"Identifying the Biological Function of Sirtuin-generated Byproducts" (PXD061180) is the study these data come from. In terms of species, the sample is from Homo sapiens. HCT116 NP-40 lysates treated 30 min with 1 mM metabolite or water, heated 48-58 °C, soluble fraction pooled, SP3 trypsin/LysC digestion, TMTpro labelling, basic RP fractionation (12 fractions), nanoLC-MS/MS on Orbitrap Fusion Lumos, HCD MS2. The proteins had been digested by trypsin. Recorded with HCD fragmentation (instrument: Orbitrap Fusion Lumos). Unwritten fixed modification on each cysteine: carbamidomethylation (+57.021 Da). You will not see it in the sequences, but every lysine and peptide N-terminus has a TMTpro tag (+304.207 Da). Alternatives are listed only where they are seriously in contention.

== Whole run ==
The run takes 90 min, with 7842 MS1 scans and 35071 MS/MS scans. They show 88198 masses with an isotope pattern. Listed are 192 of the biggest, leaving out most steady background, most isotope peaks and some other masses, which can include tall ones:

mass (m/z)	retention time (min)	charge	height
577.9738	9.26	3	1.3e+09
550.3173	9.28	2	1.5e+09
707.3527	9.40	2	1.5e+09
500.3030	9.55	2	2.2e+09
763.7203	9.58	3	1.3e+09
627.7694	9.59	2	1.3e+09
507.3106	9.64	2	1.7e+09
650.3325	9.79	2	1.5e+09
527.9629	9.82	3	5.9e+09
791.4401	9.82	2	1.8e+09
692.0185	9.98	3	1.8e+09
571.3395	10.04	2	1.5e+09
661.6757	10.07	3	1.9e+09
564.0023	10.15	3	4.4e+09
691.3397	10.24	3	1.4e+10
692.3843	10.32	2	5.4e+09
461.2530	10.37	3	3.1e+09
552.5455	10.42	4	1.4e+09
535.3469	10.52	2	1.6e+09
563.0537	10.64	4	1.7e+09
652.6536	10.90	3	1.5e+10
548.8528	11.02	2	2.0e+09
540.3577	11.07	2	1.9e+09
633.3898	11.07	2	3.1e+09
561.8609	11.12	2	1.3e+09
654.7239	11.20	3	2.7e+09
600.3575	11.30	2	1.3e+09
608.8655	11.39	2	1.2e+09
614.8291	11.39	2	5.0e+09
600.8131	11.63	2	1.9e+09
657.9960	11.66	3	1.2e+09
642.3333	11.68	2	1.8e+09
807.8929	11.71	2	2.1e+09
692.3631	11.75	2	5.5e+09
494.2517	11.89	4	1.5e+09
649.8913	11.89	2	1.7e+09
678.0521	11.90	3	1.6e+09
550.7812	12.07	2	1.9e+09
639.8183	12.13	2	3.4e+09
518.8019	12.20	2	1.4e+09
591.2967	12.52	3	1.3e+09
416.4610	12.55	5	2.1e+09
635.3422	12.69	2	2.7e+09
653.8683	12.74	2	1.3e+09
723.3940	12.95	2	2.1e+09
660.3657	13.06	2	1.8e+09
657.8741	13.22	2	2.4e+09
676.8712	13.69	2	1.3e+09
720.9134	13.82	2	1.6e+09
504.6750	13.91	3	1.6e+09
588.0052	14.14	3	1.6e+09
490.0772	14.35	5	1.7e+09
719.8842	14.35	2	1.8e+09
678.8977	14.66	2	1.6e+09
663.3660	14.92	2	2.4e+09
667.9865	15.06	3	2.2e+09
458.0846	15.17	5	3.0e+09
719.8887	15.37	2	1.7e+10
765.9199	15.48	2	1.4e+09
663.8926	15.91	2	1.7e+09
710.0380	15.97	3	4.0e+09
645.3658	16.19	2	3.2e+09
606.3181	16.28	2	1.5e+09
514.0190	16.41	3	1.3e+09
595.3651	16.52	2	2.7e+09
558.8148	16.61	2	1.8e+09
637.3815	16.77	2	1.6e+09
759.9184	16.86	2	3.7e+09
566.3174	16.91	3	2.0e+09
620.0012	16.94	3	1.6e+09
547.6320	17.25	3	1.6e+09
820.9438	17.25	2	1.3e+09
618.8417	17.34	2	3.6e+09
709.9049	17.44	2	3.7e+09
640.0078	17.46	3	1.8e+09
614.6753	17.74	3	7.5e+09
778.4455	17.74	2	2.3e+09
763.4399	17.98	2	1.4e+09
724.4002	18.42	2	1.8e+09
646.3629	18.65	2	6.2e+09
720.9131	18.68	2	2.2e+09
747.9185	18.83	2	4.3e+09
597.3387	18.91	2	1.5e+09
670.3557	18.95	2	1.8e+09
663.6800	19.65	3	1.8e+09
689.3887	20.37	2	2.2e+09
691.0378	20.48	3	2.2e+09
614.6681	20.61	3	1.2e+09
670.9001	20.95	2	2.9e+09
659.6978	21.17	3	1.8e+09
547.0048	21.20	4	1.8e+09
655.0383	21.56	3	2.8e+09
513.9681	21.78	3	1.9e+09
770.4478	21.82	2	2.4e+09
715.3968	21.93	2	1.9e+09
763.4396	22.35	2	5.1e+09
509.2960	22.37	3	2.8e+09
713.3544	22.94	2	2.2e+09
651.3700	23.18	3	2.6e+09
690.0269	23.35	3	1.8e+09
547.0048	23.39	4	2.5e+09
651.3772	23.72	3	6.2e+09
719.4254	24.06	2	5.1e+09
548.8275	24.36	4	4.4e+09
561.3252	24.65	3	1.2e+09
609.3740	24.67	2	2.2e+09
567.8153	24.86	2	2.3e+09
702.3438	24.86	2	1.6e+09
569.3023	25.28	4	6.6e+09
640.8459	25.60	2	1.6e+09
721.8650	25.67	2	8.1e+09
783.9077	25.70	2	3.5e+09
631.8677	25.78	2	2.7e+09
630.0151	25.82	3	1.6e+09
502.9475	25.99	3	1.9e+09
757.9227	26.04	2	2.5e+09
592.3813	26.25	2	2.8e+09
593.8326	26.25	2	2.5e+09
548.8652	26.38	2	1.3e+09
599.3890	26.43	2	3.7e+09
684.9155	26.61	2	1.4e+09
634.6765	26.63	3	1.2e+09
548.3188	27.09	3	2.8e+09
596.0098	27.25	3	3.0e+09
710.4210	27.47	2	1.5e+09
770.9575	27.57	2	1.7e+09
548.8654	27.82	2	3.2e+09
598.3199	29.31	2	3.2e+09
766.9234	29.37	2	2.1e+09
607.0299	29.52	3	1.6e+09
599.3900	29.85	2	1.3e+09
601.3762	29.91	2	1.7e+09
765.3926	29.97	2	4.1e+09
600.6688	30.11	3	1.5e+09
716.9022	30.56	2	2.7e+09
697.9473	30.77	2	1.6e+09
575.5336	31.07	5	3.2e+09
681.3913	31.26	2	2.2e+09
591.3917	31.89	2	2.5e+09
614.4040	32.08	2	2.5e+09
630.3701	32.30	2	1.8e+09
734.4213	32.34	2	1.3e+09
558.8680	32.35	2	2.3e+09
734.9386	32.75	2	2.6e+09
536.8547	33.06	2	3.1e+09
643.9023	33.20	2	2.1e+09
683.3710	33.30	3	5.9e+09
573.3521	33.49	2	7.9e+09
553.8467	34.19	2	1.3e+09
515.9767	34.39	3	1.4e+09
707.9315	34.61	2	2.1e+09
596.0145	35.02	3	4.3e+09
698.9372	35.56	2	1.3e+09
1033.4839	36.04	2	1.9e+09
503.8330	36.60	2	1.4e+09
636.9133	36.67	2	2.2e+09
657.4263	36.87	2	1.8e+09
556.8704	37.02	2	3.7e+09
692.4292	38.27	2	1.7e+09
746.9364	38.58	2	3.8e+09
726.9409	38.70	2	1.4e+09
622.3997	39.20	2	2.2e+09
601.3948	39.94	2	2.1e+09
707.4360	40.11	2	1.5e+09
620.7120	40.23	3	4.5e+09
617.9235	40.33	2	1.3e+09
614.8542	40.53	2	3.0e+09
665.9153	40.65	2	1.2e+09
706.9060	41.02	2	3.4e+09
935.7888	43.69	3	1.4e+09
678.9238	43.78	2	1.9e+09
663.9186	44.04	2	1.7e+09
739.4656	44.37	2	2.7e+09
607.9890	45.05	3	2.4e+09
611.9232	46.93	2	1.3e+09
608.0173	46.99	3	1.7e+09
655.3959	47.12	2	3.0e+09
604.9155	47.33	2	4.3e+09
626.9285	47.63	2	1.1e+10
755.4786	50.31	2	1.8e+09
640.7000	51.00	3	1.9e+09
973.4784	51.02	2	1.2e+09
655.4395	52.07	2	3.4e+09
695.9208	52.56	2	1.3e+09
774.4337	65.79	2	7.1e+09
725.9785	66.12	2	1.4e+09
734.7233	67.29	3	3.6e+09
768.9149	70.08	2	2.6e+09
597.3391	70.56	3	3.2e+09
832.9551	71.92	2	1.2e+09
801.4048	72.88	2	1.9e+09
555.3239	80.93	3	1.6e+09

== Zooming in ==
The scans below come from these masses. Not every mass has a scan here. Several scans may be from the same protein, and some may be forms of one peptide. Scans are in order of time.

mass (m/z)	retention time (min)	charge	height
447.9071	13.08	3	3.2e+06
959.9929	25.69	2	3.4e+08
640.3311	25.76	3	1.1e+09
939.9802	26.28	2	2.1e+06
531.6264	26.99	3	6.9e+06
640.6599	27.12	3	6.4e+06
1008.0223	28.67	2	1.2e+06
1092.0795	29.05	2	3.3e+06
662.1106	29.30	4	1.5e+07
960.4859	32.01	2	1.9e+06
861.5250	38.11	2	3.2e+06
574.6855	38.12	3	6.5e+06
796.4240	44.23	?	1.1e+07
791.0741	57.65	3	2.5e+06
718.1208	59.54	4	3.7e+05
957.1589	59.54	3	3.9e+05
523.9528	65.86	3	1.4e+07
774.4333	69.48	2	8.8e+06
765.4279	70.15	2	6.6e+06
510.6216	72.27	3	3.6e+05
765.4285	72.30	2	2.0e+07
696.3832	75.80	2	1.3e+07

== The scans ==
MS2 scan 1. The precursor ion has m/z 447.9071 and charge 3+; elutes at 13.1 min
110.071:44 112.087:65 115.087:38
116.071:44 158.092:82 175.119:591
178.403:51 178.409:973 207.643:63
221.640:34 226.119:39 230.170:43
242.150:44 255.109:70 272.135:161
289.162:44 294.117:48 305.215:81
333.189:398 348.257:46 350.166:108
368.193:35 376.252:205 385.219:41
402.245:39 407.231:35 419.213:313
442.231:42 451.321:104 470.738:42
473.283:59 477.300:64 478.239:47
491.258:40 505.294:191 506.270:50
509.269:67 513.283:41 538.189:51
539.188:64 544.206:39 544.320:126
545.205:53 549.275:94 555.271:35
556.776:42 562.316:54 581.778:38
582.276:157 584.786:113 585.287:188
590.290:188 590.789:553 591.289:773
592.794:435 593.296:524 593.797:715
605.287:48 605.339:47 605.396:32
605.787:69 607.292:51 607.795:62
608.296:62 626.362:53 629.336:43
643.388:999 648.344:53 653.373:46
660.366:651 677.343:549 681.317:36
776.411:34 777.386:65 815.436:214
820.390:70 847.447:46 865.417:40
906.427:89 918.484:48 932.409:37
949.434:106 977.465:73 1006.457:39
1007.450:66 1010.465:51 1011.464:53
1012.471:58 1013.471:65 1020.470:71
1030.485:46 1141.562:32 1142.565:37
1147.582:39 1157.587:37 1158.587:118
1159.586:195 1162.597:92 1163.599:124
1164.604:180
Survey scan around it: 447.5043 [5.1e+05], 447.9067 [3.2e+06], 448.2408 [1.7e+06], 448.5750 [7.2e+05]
Assignments: 175.119 y1 +R, 289.162 y2 +N, 402.245 y3 +L, 473.283 y4 +A, 544.320 y5 +A, 643.388 y6 +V, 419.213 y8 2+ +GD[+21.9819], 376.252 b1 +A, 505.294 b2 +E, 562.316 b3 +G, 158.092 y1-NH3, 272.135 y2-NH3, 385.219 y3-NH3, 626.362 y6-NH3, 820.390 y8-NH3, 949.434 y9-NH3, 681.317 b4-H2O, 348.257 a1, 477.300 a2, 442.231 precursor-NH3 3+, 242.150 internal VAA, 112.087 imm R-NH3, 305.215 cleaved tag
Sequence: AEGDVAALNR and a sodium ion in place of a proton (+21.982 Da), position not fixed by the fragments, probability 90%

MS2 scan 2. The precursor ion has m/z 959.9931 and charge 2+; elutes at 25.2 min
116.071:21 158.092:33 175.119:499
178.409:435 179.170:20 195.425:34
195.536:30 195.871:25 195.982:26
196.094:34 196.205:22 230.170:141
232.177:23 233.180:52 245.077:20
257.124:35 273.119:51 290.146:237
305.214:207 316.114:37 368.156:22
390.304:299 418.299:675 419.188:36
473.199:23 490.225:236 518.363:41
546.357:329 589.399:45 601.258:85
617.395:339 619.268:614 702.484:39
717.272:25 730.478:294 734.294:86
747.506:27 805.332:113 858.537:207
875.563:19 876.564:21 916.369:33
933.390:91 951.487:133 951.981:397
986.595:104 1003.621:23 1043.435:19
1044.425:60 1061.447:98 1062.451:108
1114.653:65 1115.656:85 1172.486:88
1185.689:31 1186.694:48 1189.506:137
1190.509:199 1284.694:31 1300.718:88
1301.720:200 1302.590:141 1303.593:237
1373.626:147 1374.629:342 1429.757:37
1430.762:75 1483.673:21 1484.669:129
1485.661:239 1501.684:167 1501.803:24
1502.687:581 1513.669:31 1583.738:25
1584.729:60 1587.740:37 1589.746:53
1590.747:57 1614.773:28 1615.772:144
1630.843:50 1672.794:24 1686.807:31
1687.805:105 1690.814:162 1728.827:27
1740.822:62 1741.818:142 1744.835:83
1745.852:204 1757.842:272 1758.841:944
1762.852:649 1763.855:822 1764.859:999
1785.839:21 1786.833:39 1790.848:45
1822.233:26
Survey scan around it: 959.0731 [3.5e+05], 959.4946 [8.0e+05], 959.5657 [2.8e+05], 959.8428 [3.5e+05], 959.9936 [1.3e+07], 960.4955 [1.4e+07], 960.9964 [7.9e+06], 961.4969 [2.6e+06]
Assignments: 175.119 y1 +R, 290.146 y2 +D, 419.188 y3 +E, 490.225 y4 +A, 619.268 y5 +E, 734.294 y6 +D, 805.332 y7 +A, 933.390 y8 +Q, 1061.447 y9 +Q, 1189.506 y10 +Q, 1302.590 y11 +L, 1373.626 y12 +A, 1501.684 y13 +Q, 418.299 b1 +I, 546.357 b2 +Q, 617.395 b3 +A, 730.478 b4 +L, 858.537 b5 +Q, 986.595 b6 +Q, 1114.653 b7 +Q, 1185.689 b8 +A, 1300.718 b9 +D, 1429.757 b10 +E, 158.092 y1-NH3, 273.119 y2-NH3, 473.199 y4-NH3, 601.258 y5-H2O, 717.272 y6-NH3, 916.369 y8-NH3, 1043.435 y9-H2O, 1044.425 y9-NH3, 1172.486 y10-NH3, 1483.673 y13-H2O, 1484.669 y13-NH3, 390.304 a1, 518.363 a2, 589.399 a3, 702.484 a4, 951.487 precursor-NH3 2+, 316.114 internal ADE, 305.214 cleaved tag, 1062.451 y9 M+1, 1115.656 b7 M+1, 1190.509 y10 M+1
Sequence: IQALQQQADEAEDR, probability 99%

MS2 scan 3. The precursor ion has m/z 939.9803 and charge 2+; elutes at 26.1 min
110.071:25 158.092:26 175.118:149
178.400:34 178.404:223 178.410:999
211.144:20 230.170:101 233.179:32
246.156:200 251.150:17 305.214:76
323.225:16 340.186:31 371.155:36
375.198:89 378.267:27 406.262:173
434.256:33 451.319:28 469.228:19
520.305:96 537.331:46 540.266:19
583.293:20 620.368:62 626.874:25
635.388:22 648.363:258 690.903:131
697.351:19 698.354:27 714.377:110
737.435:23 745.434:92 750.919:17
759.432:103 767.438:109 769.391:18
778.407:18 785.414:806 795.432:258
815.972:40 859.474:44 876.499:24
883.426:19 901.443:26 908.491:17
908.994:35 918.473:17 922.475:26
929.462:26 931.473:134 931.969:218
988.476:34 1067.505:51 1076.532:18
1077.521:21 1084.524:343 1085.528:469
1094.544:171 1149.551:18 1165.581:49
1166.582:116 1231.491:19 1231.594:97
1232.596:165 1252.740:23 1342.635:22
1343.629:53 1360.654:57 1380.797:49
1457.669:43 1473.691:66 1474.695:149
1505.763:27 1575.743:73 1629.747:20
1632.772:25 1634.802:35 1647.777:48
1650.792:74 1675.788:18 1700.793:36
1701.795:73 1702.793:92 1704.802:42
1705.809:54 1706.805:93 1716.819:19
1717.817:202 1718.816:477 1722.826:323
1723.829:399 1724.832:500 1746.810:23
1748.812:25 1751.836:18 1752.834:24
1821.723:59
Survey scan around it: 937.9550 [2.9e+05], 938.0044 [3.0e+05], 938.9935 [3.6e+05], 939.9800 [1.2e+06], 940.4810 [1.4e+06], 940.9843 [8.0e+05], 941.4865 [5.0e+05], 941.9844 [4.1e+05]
Assignments: 175.118 y1 +R, 246.156 y2 +A, 375.198 y3 +E, 714.377 y6 +PLE, 785.414 y7 +A, 1084.524 y10 +PSD, 1231.594 y11 +F, 1473.691 y13 +NQ, 406.262 b1 +T, 520.305 b2 +N, 648.363 b3 +Q, 795.432 b4 +F, 1094.544 b7 +PSD, 1165.581 b8 +A, 158.092 y1-NH3, 697.351 y6-NH3, 1067.505 y10-NH3, 1342.635 y12-NH3, 778.407 b4-NH3, 1076.532 b7-H2O, 1077.521 b7-NH3, 378.267 a1, 620.368 a3, 767.438 a4, 931.473 precursor-NH3 2+, 340.186 internal PLE, 371.155 internal PSDA, 469.228 internal PLEE, 540.266 internal PLEEA, 305.214 cleaved tag, 931.969 precursor-NH3 2+ M+1
Sequence: TNQFPSDAPLEEAR, probability 99%

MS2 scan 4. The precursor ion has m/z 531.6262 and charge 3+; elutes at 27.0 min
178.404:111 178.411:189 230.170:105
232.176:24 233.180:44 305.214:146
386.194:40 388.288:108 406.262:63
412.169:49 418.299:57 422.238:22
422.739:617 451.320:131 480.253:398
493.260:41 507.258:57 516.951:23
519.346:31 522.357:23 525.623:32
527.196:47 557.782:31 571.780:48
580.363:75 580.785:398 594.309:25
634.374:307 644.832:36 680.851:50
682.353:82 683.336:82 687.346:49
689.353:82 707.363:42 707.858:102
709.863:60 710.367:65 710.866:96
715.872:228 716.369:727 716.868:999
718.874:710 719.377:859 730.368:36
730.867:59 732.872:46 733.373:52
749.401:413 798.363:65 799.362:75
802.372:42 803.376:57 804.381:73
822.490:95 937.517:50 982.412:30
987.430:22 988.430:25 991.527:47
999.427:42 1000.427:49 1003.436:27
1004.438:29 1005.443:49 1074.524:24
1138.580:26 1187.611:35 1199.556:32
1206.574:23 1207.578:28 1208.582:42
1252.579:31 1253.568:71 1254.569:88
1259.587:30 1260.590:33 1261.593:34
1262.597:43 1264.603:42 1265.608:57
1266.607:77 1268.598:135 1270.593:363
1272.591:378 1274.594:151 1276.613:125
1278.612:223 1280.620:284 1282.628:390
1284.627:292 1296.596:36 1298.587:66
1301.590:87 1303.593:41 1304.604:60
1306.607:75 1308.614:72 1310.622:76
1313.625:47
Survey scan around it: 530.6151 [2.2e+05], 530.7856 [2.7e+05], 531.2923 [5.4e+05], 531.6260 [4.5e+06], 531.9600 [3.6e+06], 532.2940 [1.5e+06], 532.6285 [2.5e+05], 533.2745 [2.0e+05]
Assignments: 451.320 y1 +K, 422.739 y4 2+ +LEE[+21.9819], 480.253 y5 2+ +D, 1074.524 y6 +D, 1187.611 y7 +I, 594.309 y7 2+, 406.262 b1 +T, 519.346 b2 +I, 634.374 b3 +D, 749.401 b4 +D, 991.527 b6 +LE, 525.623 precursor-H2O 3+, 305.214 cleaved tag
Sequence: TIDDLEEK, carrying a sodium ion in place of a proton (+21.982 Da) at an undetermined site, probability 90%

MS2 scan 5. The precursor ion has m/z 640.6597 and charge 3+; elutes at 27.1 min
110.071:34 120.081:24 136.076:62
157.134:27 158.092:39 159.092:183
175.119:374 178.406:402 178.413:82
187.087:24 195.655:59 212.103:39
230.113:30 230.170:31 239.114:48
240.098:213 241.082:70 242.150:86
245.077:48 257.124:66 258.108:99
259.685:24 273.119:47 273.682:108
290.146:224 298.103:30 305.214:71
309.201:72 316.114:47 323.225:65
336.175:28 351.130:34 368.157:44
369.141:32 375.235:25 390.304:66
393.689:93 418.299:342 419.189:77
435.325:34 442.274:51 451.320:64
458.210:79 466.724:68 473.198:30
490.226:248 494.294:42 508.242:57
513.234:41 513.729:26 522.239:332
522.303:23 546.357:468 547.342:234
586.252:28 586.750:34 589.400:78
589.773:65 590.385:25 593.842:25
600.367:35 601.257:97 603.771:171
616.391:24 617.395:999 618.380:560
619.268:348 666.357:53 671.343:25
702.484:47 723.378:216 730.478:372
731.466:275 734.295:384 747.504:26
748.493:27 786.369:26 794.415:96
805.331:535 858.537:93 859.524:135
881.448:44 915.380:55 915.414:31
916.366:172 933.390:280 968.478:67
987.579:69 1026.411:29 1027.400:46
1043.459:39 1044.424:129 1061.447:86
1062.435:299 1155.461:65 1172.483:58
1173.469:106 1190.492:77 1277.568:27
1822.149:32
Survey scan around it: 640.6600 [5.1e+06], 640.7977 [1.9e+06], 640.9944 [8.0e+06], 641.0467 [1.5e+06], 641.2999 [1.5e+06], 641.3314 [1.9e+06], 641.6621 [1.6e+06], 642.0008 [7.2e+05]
Against scan 2, the neutral mass is about 0.99 Da heavier. The peaks in common include that scan's y1, y2, y3, y4, y5, y6, y7 and y8. Shifted by that mass: scan 2's b6 to 987.579, y9 to 1062.435, y10 to 1190.492.
Assignments: 175.119 y1 +R, 290.146 y2 +D, 419.189 y3 +E, 490.226 y4 +A, 619.268 y5 +E, 734.295 y6 +D, 805.331 y7 +A, 933.390 y8 +Q, 1062.435 y9 +Q[+0.9840], 1190.492 y10 +Q, 418.299 b1 +I, 546.357 b2 +Q, 617.395 b3 +A, 730.478 b4 +L, 858.537 b5 +Q, 987.579 b6 +Q[+0.9840], 158.092 y1-NH3, 273.119 y2-NH3, 473.198 y4-NH3, 601.257 y5-H2O, 915.380 y8-H2O, 916.366 y8-NH3, 1044.424 y9-H2O, 1172.483 y10-H2O, 1173.469 y10-NH3, 586.750 y10-H2O 2+, 600.367 b3-NH3, 390.304 a1, 589.400 a3, 702.484 a4, 230.113 internal QQ[+0.9840]-CO, 242.150 internal LQ, 245.077 internal DE, 258.108 internal QQ[+0.9840], 298.103 internal ADE-H2O, 316.114 internal ADE, 305.214 cleaved tag
Sequence: IQALQQ[+0.9840]QADEAEDR, probability 60% or IQALQ[+0.9840]QQADEAEDR, probability 40%
Localization is not certain.

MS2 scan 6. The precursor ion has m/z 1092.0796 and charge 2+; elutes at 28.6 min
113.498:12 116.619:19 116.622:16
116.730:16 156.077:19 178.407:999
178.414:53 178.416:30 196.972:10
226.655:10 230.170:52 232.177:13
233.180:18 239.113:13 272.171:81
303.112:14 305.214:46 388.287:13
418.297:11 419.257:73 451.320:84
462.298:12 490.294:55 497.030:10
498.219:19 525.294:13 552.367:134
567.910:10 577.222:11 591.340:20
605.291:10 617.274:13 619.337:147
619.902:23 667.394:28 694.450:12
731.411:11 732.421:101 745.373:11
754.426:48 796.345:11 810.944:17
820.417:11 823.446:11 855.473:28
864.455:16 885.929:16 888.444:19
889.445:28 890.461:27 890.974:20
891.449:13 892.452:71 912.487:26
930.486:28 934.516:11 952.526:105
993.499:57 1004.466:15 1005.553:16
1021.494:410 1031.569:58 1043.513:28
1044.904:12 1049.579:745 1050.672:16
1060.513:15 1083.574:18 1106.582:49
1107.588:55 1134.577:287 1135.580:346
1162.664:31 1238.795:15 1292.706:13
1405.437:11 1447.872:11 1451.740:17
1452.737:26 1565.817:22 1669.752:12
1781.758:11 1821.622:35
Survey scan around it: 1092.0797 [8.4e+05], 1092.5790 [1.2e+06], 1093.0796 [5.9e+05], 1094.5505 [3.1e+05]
Assignments: 451.320 y1 +K, 552.367 y2 +T, 667.394 y3 +D, 754.426 y4 +S, 855.473 y5 +T, 952.526 y6 +P, 1049.579 y7 +P, 525.294 y7 2+, 1162.664 y8 +I, 1451.740 y10 +CE, 419.257 b1 +N, 490.294 b2 +A, 619.337 b3 +E, 732.421 b4 +L, 892.452 b5 +C, 1021.494 b6 +E, 1134.577 b7 +I, 934.516 y6-H2O, 1031.569 y7-H2O, 1004.466 b6-NH3, 462.298 a2, 591.340 a3, 864.455 a5, 993.499 a6, 1106.582 a7, 1083.574 precursor-NH3 2+, 498.219 internal PPTSD, 305.214 cleaved tag, 1107.588 a7 M+1, 1135.580 b7 M+1, 1452.737 y10 M+1
Sequence: NAELCEIPPTSDTK, probability 99%

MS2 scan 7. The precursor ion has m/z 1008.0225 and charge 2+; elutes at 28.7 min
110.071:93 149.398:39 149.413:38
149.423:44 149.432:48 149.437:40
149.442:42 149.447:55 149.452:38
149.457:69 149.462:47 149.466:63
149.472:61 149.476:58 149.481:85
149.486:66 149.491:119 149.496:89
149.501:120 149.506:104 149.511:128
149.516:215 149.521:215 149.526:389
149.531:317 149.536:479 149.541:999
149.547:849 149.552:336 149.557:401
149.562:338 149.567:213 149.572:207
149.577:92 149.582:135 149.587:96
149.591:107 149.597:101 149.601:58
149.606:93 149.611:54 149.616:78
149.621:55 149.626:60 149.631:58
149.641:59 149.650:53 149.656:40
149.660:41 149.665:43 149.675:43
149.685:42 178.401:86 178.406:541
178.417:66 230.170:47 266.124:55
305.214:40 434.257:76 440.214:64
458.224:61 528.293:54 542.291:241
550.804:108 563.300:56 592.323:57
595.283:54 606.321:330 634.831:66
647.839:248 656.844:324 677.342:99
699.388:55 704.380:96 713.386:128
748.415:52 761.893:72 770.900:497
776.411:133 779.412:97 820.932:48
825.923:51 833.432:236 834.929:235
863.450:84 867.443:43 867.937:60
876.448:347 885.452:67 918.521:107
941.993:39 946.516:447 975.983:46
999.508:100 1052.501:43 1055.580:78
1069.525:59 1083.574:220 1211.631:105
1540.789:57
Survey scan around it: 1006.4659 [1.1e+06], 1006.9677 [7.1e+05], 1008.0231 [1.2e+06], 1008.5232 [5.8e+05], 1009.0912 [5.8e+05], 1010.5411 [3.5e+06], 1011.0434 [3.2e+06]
Assignments: 1069.525 y9, 434.257 b1 +E, 563.300 b2 +E, 677.342 b3 +N, 776.411 b4 +V, 833.432 b5 +G, 946.516 b6 +L, 1083.574 b7 +H, 542.291 b7 2+, 1211.631 b8 +Q, 606.321 b8 2+, 656.844 b9 2+ +T, 713.386 b10 2+ +L, 1540.789 b11 +D, 770.900 b11 2+, 834.929 b12 2+ +Q, 885.452 b13 2+ +T, 941.993 b14 2+ +L, 458.224 y4-NH3, 1052.501 y9-NH3, 647.839 b9-H2O 2+, 704.380 b10-H2O 2+, 761.893 b11-H2O 2+, 825.923 b12-H2O 2+, 876.448 b13-H2O 2+, 748.415 a4, 918.521 a6, 1055.580 a7, 999.508 precursor-NH3 2+, 110.071 imm H, 305.214 cleaved tag
Sequence: EENVGLHQTLDQTLN, probability 99%

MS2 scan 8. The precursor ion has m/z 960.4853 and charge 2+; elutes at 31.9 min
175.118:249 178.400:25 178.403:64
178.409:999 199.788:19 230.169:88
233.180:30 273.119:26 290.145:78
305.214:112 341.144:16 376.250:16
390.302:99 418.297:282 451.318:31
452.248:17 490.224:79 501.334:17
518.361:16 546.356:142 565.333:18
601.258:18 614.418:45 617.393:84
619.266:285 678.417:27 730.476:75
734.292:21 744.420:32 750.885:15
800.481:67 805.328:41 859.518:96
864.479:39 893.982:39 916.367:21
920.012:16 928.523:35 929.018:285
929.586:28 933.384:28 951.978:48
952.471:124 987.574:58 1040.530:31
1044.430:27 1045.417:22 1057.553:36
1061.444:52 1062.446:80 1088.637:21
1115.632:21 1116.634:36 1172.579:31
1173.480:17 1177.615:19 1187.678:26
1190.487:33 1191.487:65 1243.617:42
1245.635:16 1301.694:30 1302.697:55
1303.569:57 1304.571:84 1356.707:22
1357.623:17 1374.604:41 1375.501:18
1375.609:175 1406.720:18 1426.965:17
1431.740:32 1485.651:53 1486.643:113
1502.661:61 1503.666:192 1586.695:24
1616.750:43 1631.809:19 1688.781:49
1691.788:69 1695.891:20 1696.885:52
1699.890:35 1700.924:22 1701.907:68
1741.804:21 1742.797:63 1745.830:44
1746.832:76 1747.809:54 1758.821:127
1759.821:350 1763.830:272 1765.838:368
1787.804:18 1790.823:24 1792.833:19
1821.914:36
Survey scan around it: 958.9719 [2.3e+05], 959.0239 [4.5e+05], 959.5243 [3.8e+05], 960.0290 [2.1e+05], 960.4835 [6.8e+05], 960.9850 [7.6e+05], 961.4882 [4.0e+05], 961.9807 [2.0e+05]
Against scan 2, the neutral mass is about 0.98 Da heavier. The peaks in common include scan 2's y1, y2, y4, y5, y6, y7, y8 and y9. Moved by the same mass: scan 2's b5 to 859.518, b6 to 987.574, b7 to 1115.632, b9 to 1301.694, y10 to 1190.487.
Assignments: 175.118 y1 +R, 290.145 y2 +D, 490.224 y4 +AE, 619.266 y5 +E, 734.292 y6 +D, 805.328 y7 +A, 933.384 y8 +Q, 1061.444 y9 +Q, 1190.487 y10 +Q[+0.9840], 1303.569 y11 +L, 1374.604 y12 +A, 1502.661 y13 +Q, 418.297 b1 +I, 546.356 b2 +Q, 617.393 b3 +A, 730.476 b4 +L, 859.518 b5 +Q[+0.9840], 987.574 b6 +Q, 1115.632 b7 +Q, 1301.694 b9 +AD, 1745.830 b13, 273.119 y2-NH3, 601.258 y5-H2O, 916.367 y8-NH3, 1485.651 y13-NH3, 390.302 a1, 518.361 a2, 305.214 cleaved tag, 1304.571 y11 M+1, 1746.832 b13 M+1
Sequence: IQALQ[+0.9840]QQADEAEDR, probability 98%

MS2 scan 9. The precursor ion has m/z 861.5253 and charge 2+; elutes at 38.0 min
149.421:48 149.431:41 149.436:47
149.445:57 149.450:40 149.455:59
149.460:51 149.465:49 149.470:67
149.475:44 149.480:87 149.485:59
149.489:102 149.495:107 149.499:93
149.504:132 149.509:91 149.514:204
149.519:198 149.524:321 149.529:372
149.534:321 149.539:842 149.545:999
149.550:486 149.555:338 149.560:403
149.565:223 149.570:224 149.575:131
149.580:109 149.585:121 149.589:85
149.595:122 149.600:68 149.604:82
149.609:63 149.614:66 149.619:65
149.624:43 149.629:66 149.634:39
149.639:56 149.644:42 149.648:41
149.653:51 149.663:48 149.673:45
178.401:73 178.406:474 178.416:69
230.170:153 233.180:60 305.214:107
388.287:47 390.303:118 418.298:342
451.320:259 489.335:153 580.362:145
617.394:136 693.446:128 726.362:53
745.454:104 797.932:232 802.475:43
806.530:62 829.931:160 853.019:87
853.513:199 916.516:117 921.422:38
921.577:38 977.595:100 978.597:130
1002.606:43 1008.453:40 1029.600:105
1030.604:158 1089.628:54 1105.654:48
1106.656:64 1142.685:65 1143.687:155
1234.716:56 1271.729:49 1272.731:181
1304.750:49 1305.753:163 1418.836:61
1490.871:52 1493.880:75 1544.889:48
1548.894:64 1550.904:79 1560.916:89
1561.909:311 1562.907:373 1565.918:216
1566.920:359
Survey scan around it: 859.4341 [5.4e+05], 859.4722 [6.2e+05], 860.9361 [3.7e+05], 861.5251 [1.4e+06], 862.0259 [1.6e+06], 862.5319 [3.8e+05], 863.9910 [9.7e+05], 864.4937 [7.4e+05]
Assignments: 451.320 y1 +K, 580.362 y2 +E, 693.446 y3 +L, 806.530 y4 +L, 977.595 y6 +GN, 1105.654 y7 +Q, 1304.750 y9 +AQ, 418.298 b1 +L, 489.335 b2 +A, 617.394 b3 +Q, 745.454 b4 +Q, 802.475 b5 +G, 916.516 b6 +N, 1029.600 b7 +L, 1142.685 b8 +L, 1271.729 b9 +E, 390.303 a1, 305.214 cleaved tag, 1106.656 y7 M+1
Sequence: LAQQGNLLEK, probability 99%

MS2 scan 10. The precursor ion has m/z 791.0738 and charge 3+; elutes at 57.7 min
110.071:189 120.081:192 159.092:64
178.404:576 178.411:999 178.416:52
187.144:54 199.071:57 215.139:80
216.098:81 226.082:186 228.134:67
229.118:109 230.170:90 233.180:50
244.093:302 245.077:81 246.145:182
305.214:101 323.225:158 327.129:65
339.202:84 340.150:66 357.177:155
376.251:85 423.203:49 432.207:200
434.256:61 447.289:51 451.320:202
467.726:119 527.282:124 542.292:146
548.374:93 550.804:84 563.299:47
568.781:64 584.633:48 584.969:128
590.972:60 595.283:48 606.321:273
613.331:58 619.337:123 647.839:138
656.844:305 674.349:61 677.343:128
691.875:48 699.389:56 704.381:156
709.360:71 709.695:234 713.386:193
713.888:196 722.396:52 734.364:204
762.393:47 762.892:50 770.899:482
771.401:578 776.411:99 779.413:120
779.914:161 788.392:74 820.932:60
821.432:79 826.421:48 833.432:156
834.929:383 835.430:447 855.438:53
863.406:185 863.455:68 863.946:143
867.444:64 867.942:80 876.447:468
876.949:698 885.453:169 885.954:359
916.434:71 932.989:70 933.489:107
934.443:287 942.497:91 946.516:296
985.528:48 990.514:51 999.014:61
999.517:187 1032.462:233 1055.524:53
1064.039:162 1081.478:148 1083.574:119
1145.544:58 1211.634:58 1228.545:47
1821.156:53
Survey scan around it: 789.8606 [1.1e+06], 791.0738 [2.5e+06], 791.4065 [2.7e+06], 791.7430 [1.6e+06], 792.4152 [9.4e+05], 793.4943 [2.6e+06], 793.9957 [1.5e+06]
Against scan 7, the neutral mass is about 356.17 Da heavier. Recurring here: scan 7's b7 2+, b8, b8 2+, b9 2+, b10 2+, b11 2+, b12 2+ and b13 2+.
Assignments: 246.145 y2 +LN, 434.256 b1 +E, 563.299 b2 +E, 677.343 b3 +N, 776.411 b4 +V, 833.432 b5 +G, 946.516 b6 +L, 1083.574 b7 +H, 542.292 b7 2+, 1211.634 b8 +Q, 606.321 b8 2+, 656.844 b9 2+ +T, 713.386 b10 2+ +L, 770.899 b11 2+ +D, 834.929 b12 2+ +Q, 885.453 b13 2+ +T, 999.014 b15 2+ +LN, 228.134 y2-H2O, 229.118 y2-NH3, 357.177 y3-H2O, 647.839 b9-H2O 2+, 704.381 b10-H2O 2+, 762.393 b11-NH3 2+, 826.421 b12-NH3 2+, 876.447 b13-H2O 2+, 932.989 b14-H2O 2+, 933.489 b14-NH3 2+, 110.071 imm H, 305.214 cleaved tag, 713.888 b10 2+ M+1, 762.892 b11-NH3 2+ M+1, 771.401 b11 2+ M+1, 835.430 b12 2+ M+1, 876.949 b13-H2O 2+ M+1
Sequence: EENVGLHQTLDQTLNELN, probability 99%

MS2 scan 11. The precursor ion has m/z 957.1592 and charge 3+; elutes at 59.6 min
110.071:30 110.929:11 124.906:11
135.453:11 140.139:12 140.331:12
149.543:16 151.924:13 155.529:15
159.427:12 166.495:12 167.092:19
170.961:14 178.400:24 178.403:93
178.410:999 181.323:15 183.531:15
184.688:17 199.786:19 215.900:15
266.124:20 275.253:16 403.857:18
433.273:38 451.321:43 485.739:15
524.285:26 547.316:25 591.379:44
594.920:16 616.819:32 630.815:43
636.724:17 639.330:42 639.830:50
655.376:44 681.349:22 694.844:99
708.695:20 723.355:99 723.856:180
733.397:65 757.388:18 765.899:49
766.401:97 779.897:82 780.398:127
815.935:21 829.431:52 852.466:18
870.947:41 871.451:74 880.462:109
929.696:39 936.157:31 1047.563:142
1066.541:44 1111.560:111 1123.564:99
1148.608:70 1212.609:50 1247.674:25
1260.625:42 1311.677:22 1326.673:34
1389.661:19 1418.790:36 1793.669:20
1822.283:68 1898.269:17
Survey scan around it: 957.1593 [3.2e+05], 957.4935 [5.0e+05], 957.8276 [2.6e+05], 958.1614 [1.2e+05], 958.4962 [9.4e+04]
Assignments: 451.321 y1 +K, 655.376 y3 +GM[+15.9949], 1111.560 y7, 1212.609 y8 +T, 1311.677 y9 +V, 433.273 b1 +Q, 547.316 b2 +N, 733.397 b3 +W, 880.462 b4 +F, 1066.541 b5 +W, 1123.564 b6 +G, 1260.625 b7 +H, 630.815 b7 2+, 694.844 b8 2+ +Q, 723.355 b9 2+ +G, 779.897 b10 2+ +L, 829.431 b11 2+ +V, 591.379 y3-CH4SO, 766.401 y4-H2O, 1047.563 y7-CH4SO, 1148.608 y8-CH4SO, 1247.674 y9-CH4SO, 870.947 b12-H2O 2+, 852.466 a4, 110.071 imm H, 780.398 b10 2+ M+1, 871.451 b12-H2O 2+ M+1
Sequence: QNWFWGHQGLVTPTEEGM[+15.9949]K, probability 99%

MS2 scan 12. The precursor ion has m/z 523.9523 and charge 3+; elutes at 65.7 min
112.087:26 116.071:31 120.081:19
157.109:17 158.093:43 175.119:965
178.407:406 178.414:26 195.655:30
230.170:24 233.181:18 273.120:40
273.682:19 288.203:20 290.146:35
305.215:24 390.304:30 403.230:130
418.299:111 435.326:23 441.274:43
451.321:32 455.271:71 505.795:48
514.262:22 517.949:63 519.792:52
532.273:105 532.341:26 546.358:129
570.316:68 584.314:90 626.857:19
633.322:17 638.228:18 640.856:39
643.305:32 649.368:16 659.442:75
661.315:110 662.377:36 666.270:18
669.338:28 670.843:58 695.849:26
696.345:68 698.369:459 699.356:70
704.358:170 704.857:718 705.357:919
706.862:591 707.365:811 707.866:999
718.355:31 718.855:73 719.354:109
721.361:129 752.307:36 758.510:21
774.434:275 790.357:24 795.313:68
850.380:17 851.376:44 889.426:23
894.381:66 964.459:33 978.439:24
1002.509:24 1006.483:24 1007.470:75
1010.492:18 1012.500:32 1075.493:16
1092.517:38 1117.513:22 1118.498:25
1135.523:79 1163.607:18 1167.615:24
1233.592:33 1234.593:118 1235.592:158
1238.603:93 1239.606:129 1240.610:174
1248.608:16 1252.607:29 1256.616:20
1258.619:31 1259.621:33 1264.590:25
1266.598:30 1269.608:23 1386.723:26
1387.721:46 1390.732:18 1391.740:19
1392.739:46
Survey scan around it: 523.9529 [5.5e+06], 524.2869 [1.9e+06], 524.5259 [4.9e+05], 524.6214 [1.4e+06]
Assignments: 175.119 y1 +R, 290.146 y2 +D, 403.230 y3 +L, 532.273 y4 +E, 418.299 b1 +I, 546.358 b2 +Q, 659.442 b3 +L, 758.510 b4 +V, 1167.615 b7 +EE[+21.9819]E, 157.109 y1-H2O, 158.093 y1-NH3, 273.120 y2-NH3, 514.262 y4-H2O, 666.270 y5-NH3, 795.313 y6-NH3, 894.381 y7-NH3, 1006.483 y8-H2O, 1007.470 y8-NH3, 1135.523 y9-NH3, 390.304 a1, 517.949 precursor-H2O 3+, 112.087 imm R-NH3, 305.215 cleaved tag
Sequence: IQLVEEELDR, carrying a sodium ion in place of a proton (+21.982 Da) at an undetermined site, probability 70% or IQLVEEELDR + a sodium ion in place of a proton (+21.982 Da) (site open), probability 20%
Two adjacent residues could be the other way round.

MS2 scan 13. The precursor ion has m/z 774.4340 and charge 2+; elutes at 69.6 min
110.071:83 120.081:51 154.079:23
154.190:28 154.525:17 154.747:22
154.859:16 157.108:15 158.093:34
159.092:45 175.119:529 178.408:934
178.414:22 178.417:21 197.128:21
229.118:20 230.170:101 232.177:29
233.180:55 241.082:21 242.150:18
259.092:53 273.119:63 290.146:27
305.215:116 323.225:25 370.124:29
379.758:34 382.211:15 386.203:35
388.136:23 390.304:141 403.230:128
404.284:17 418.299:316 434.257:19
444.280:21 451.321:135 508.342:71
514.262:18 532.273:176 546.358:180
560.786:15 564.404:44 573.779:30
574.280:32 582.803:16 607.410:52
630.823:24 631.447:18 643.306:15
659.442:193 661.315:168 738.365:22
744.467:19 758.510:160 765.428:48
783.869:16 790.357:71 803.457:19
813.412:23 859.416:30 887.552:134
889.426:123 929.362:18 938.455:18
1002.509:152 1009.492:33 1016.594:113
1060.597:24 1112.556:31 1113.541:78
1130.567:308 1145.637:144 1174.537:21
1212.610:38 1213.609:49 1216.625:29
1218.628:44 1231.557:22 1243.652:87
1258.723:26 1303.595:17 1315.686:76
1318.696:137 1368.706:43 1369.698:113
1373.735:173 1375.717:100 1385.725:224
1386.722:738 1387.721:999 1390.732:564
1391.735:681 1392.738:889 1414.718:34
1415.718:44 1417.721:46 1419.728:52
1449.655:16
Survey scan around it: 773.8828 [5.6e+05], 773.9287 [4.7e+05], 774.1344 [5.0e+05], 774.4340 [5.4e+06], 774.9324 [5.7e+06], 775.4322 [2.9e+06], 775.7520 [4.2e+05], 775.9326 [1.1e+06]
Assignments: 175.119 y1 +R, 290.146 y2 +D, 403.230 y3 +L, 532.273 y4 +E, 661.315 y5 +E, 790.357 y6 +E, 889.426 y7 +V, 1002.509 y8 +L, 1130.567 y9 +Q, 418.299 b1 +I, 546.358 b2 +Q, 659.442 b3 +L, 758.510 b4 +V, 887.552 b5 +E, 1016.594 b6 +E, 1145.637 b7 +E, 1258.723 b8 +L, 157.108 y1-H2O, 158.093 y1-NH3, 273.119 y2-NH3, 386.203 y3-NH3, 514.262 y4-H2O, 643.306 y5-H2O, 1112.556 y9-H2O, 1113.541 y9-NH3, 390.304 a1, 631.447 a3, 765.428 precursor-H2O 2+, 370.124 internal EEE-H2O, 388.136 internal EEE, 305.215 cleaved tag
Sequence: IQLVEEELDR, probability 99%

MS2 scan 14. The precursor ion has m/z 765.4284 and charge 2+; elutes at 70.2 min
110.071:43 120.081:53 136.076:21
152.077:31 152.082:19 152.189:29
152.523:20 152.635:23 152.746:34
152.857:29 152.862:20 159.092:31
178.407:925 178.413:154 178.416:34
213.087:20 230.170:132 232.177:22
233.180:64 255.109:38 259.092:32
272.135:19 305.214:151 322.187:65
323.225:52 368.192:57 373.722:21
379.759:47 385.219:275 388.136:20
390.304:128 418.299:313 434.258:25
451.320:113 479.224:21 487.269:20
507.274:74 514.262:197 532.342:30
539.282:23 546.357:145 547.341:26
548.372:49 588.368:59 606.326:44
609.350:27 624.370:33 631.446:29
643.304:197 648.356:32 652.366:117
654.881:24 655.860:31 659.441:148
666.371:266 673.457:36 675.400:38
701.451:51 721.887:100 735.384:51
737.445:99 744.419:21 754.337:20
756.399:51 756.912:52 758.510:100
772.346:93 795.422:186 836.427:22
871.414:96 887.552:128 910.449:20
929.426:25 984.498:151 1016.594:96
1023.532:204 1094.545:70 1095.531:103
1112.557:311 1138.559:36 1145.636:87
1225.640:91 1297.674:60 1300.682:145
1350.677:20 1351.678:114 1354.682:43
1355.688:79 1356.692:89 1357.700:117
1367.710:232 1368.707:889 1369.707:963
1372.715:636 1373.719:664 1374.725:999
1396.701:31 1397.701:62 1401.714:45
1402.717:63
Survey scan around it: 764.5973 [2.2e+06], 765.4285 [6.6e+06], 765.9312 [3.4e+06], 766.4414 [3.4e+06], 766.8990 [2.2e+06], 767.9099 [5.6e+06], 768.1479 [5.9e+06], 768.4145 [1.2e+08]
Relative to scan 13, this peptide measures about 18.01 Da lighter. Shared peaks include scan 13's b1, b2, b3, b4, b5, b6 and b7. Shifted by that mass: that scan's y2 to 272.135, y3 to 385.219, y4 to 514.262, y5 to 643.304, y6 to 772.346.
Assignments: 272.135 y2 +D[-18.0106]R, 385.219 y3 +L, 514.262 y4 +E, 643.304 y5 +E, 772.346 y6 +E, 871.414 y7 +V, 984.498 y8 +L, 1112.557 y9 +Q, 418.299 b1 +I, 546.357 b2 +Q, 659.441 b3 +L, 758.510 b4 +V, 887.552 b5 +E, 1016.594 b6 +E, 1145.636 b7 +E, 255.109 y2-NH3, 368.192 y3-NH3, 754.337 y6-H2O, 1094.545 y9-H2O, 1095.531 y9-NH3, 390.304 a1, 631.446 a3, 756.912 precursor-NH3 2+, 388.136 internal EEE, 305.214 cleaved tag
Sequence: IQLVEEELD[-18.0106]R, probability 85%

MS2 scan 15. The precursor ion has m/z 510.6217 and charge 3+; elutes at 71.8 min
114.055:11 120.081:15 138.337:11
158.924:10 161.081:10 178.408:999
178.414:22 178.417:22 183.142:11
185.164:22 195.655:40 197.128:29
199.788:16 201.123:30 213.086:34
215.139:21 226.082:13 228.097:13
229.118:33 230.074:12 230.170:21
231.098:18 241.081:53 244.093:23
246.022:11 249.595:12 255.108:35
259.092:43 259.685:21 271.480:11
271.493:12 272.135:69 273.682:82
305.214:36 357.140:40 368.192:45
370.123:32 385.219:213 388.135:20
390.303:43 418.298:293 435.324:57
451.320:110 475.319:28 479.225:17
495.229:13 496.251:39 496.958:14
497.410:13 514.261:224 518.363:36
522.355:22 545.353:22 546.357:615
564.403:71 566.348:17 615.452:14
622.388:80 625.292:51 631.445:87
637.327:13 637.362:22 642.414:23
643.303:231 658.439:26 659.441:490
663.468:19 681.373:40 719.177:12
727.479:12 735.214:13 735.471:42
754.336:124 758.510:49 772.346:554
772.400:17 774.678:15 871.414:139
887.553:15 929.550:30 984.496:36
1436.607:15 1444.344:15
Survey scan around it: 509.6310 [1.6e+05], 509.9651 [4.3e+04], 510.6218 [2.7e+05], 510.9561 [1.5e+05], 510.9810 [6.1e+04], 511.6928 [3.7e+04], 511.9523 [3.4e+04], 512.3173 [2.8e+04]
The same neutral mass as scan 14, in a different charge state, but 2 min later. Shared peaks include that scan's b5, y2, y3, y4, y5, y6, y7 and y8.
Assignments: 272.135 y2 +D[-18.0106]R, 385.219 y3 +L, 514.261 y4 +E, 643.303 y5 +E, 772.346 y6 +E, 871.414 y7 +V, 984.496 y8 +L, 418.298 b1 +I, 546.357 b2 +Q, 659.441 b3 +L, 758.510 b4 +V, 887.553 b5 +E, 255.108 y2-NH3, 368.192 y3-NH3, 496.251 y4-H2O, 625.292 y5-H2O, 754.336 y6-H2O, 642.414 b3-NH3, 390.303 a1, 518.363 a2, 631.445 a3, 201.123 internal VE-CO, 229.118 internal VE, 231.098 internal EE-CO, 241.081 internal EE-H2O, 259.092 internal EE, 370.123 internal EEE-H2O, 388.135 internal EEE, 305.214 cleaved tag
Sequence: IQLVEEELD[-18.0106]R, probability 85%

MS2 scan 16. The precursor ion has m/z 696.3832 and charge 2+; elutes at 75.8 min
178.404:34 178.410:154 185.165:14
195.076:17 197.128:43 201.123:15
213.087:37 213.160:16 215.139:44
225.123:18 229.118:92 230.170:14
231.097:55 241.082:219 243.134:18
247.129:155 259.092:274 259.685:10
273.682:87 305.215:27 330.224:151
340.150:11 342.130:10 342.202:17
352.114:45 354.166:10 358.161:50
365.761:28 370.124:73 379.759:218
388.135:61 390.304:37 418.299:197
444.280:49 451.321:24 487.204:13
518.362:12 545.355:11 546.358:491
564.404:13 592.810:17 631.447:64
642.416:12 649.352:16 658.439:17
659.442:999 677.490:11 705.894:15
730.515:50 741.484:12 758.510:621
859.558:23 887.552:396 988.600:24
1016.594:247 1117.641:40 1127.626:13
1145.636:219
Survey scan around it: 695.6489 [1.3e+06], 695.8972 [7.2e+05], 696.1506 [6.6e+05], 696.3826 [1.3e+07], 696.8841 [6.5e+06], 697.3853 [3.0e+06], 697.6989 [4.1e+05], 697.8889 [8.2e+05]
Compared with scan 13, this peptide measures about 156.10 Da lighter. Recurring here: scan 13's b1, b2, b3, b4, b5, b6 and b7. Moved by the same mass: scan 13's y3 to 247.129 (y2 here).
Assignments: 247.129 y2 +LD, 418.299 b1 +I, 546.358 b2 +Q, 659.442 b3 +L, 758.510 b4 +V, 887.552 b5 +E, 1016.594 b6 +E, 1145.636 b7 +E, 229.118 y2-H2O, 358.161 y3-H2O, 487.204 y4-H2O, 642.416 b3-NH3, 741.484 b4-NH3, 1127.626 b7-H2O, 390.304 a1, 518.362 a2, 631.447 a3, 730.515 a4, 859.558 a5, 988.600 a6, 1117.641 a7, 185.165 internal LV-CO, 213.160 internal LV, 215.139 internal EL-CO, 225.123 internal EL-H2O, 231.097 internal EE-CO, 241.082 internal EE-H2O, 243.134 internal EL, 259.092 internal EE, 342.202 internal LVE, 370.124 internal EEE-H2O, 388.135 internal EEE, 305.215 cleaved tag
Sequence: IQLVEEELD, probability 99%

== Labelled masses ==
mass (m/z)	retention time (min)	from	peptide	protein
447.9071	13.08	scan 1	AEGDVAALNR with a sodium ion in place of a proton (+21.982 Da); the site is not settled	TPM4
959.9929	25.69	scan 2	IQALQQQADEAEDR	TPM4
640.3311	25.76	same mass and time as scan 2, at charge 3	IQALQQQADEAEDR	TPM4
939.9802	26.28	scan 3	TNQFPSDAPLEEAR	UBXN4
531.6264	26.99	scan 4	TIDDLEEK and a sodium ion in place of a proton (+21.982 Da), position not fixed by the fragments	TPM4
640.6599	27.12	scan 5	IQALQQ[+0.9840]QADEAEDR (site uncertain)	TPM4
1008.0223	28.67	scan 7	EENVGLHQTLDQTLN	TPM4
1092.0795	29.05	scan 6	NAELCEIPPTSDTK	UBXN4
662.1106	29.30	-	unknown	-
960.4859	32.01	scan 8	IQALQ[+0.9840]QQADEAEDR	TPM4
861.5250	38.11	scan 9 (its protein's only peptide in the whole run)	LAQQGNLLEK	AP4E1 (rests on one peptide)
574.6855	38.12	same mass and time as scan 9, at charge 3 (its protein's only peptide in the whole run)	LAQQGNLLEK	AP4E1 (rests on one peptide)
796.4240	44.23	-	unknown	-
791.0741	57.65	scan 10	EENVGLHQTLDQTLNELN	TPM4
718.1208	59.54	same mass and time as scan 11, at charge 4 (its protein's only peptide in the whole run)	QNWFWGHQGLVTPTEEGM[+15.9949]K	CYP4F11 (rests on one peptide)
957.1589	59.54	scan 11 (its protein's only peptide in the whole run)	QNWFWGHQGLVTPTEEGM[+15.9949]K	CYP4F11 (rests on one peptide)
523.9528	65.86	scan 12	IQLVEEELDR with a sodium ion in place of a proton (+21.982 Da) (unlocalised) (uncertain)	TPM4 (or a close relative)
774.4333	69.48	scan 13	IQLVEEELDR	TPM4 (or a close relative)
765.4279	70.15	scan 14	IQLVEEELD[-18.0106]R	TPM4 (or a close relative)
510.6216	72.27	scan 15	IQLVEEELD[-18.0106]R	TPM4 (or a close relative)
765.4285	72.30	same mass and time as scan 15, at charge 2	IQLVEEELD[-18.0106]R	TPM4 (or a close relative)
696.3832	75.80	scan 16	IQLVEEELD	TPM4 (or a close relative)

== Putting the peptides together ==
- Scans 1, 2, 4, 5, 7, 8, 10, 12, 13, 14, 15 and 16: 7 peptides of Tropomyosin alpha-4 chain (TPM4, P67936). These scans cover residues 14-27, 45-54, 56-65, 216-223 and 229-246 of its 248 residues. 2 of the peptides could also come from a close relative.
- Scans 3 and 6: 2 peptides of UBX domain-containing protein 4 (UBXN4, Q92575). These scans cover residues 151-164 and 333-346 of its 508 residues.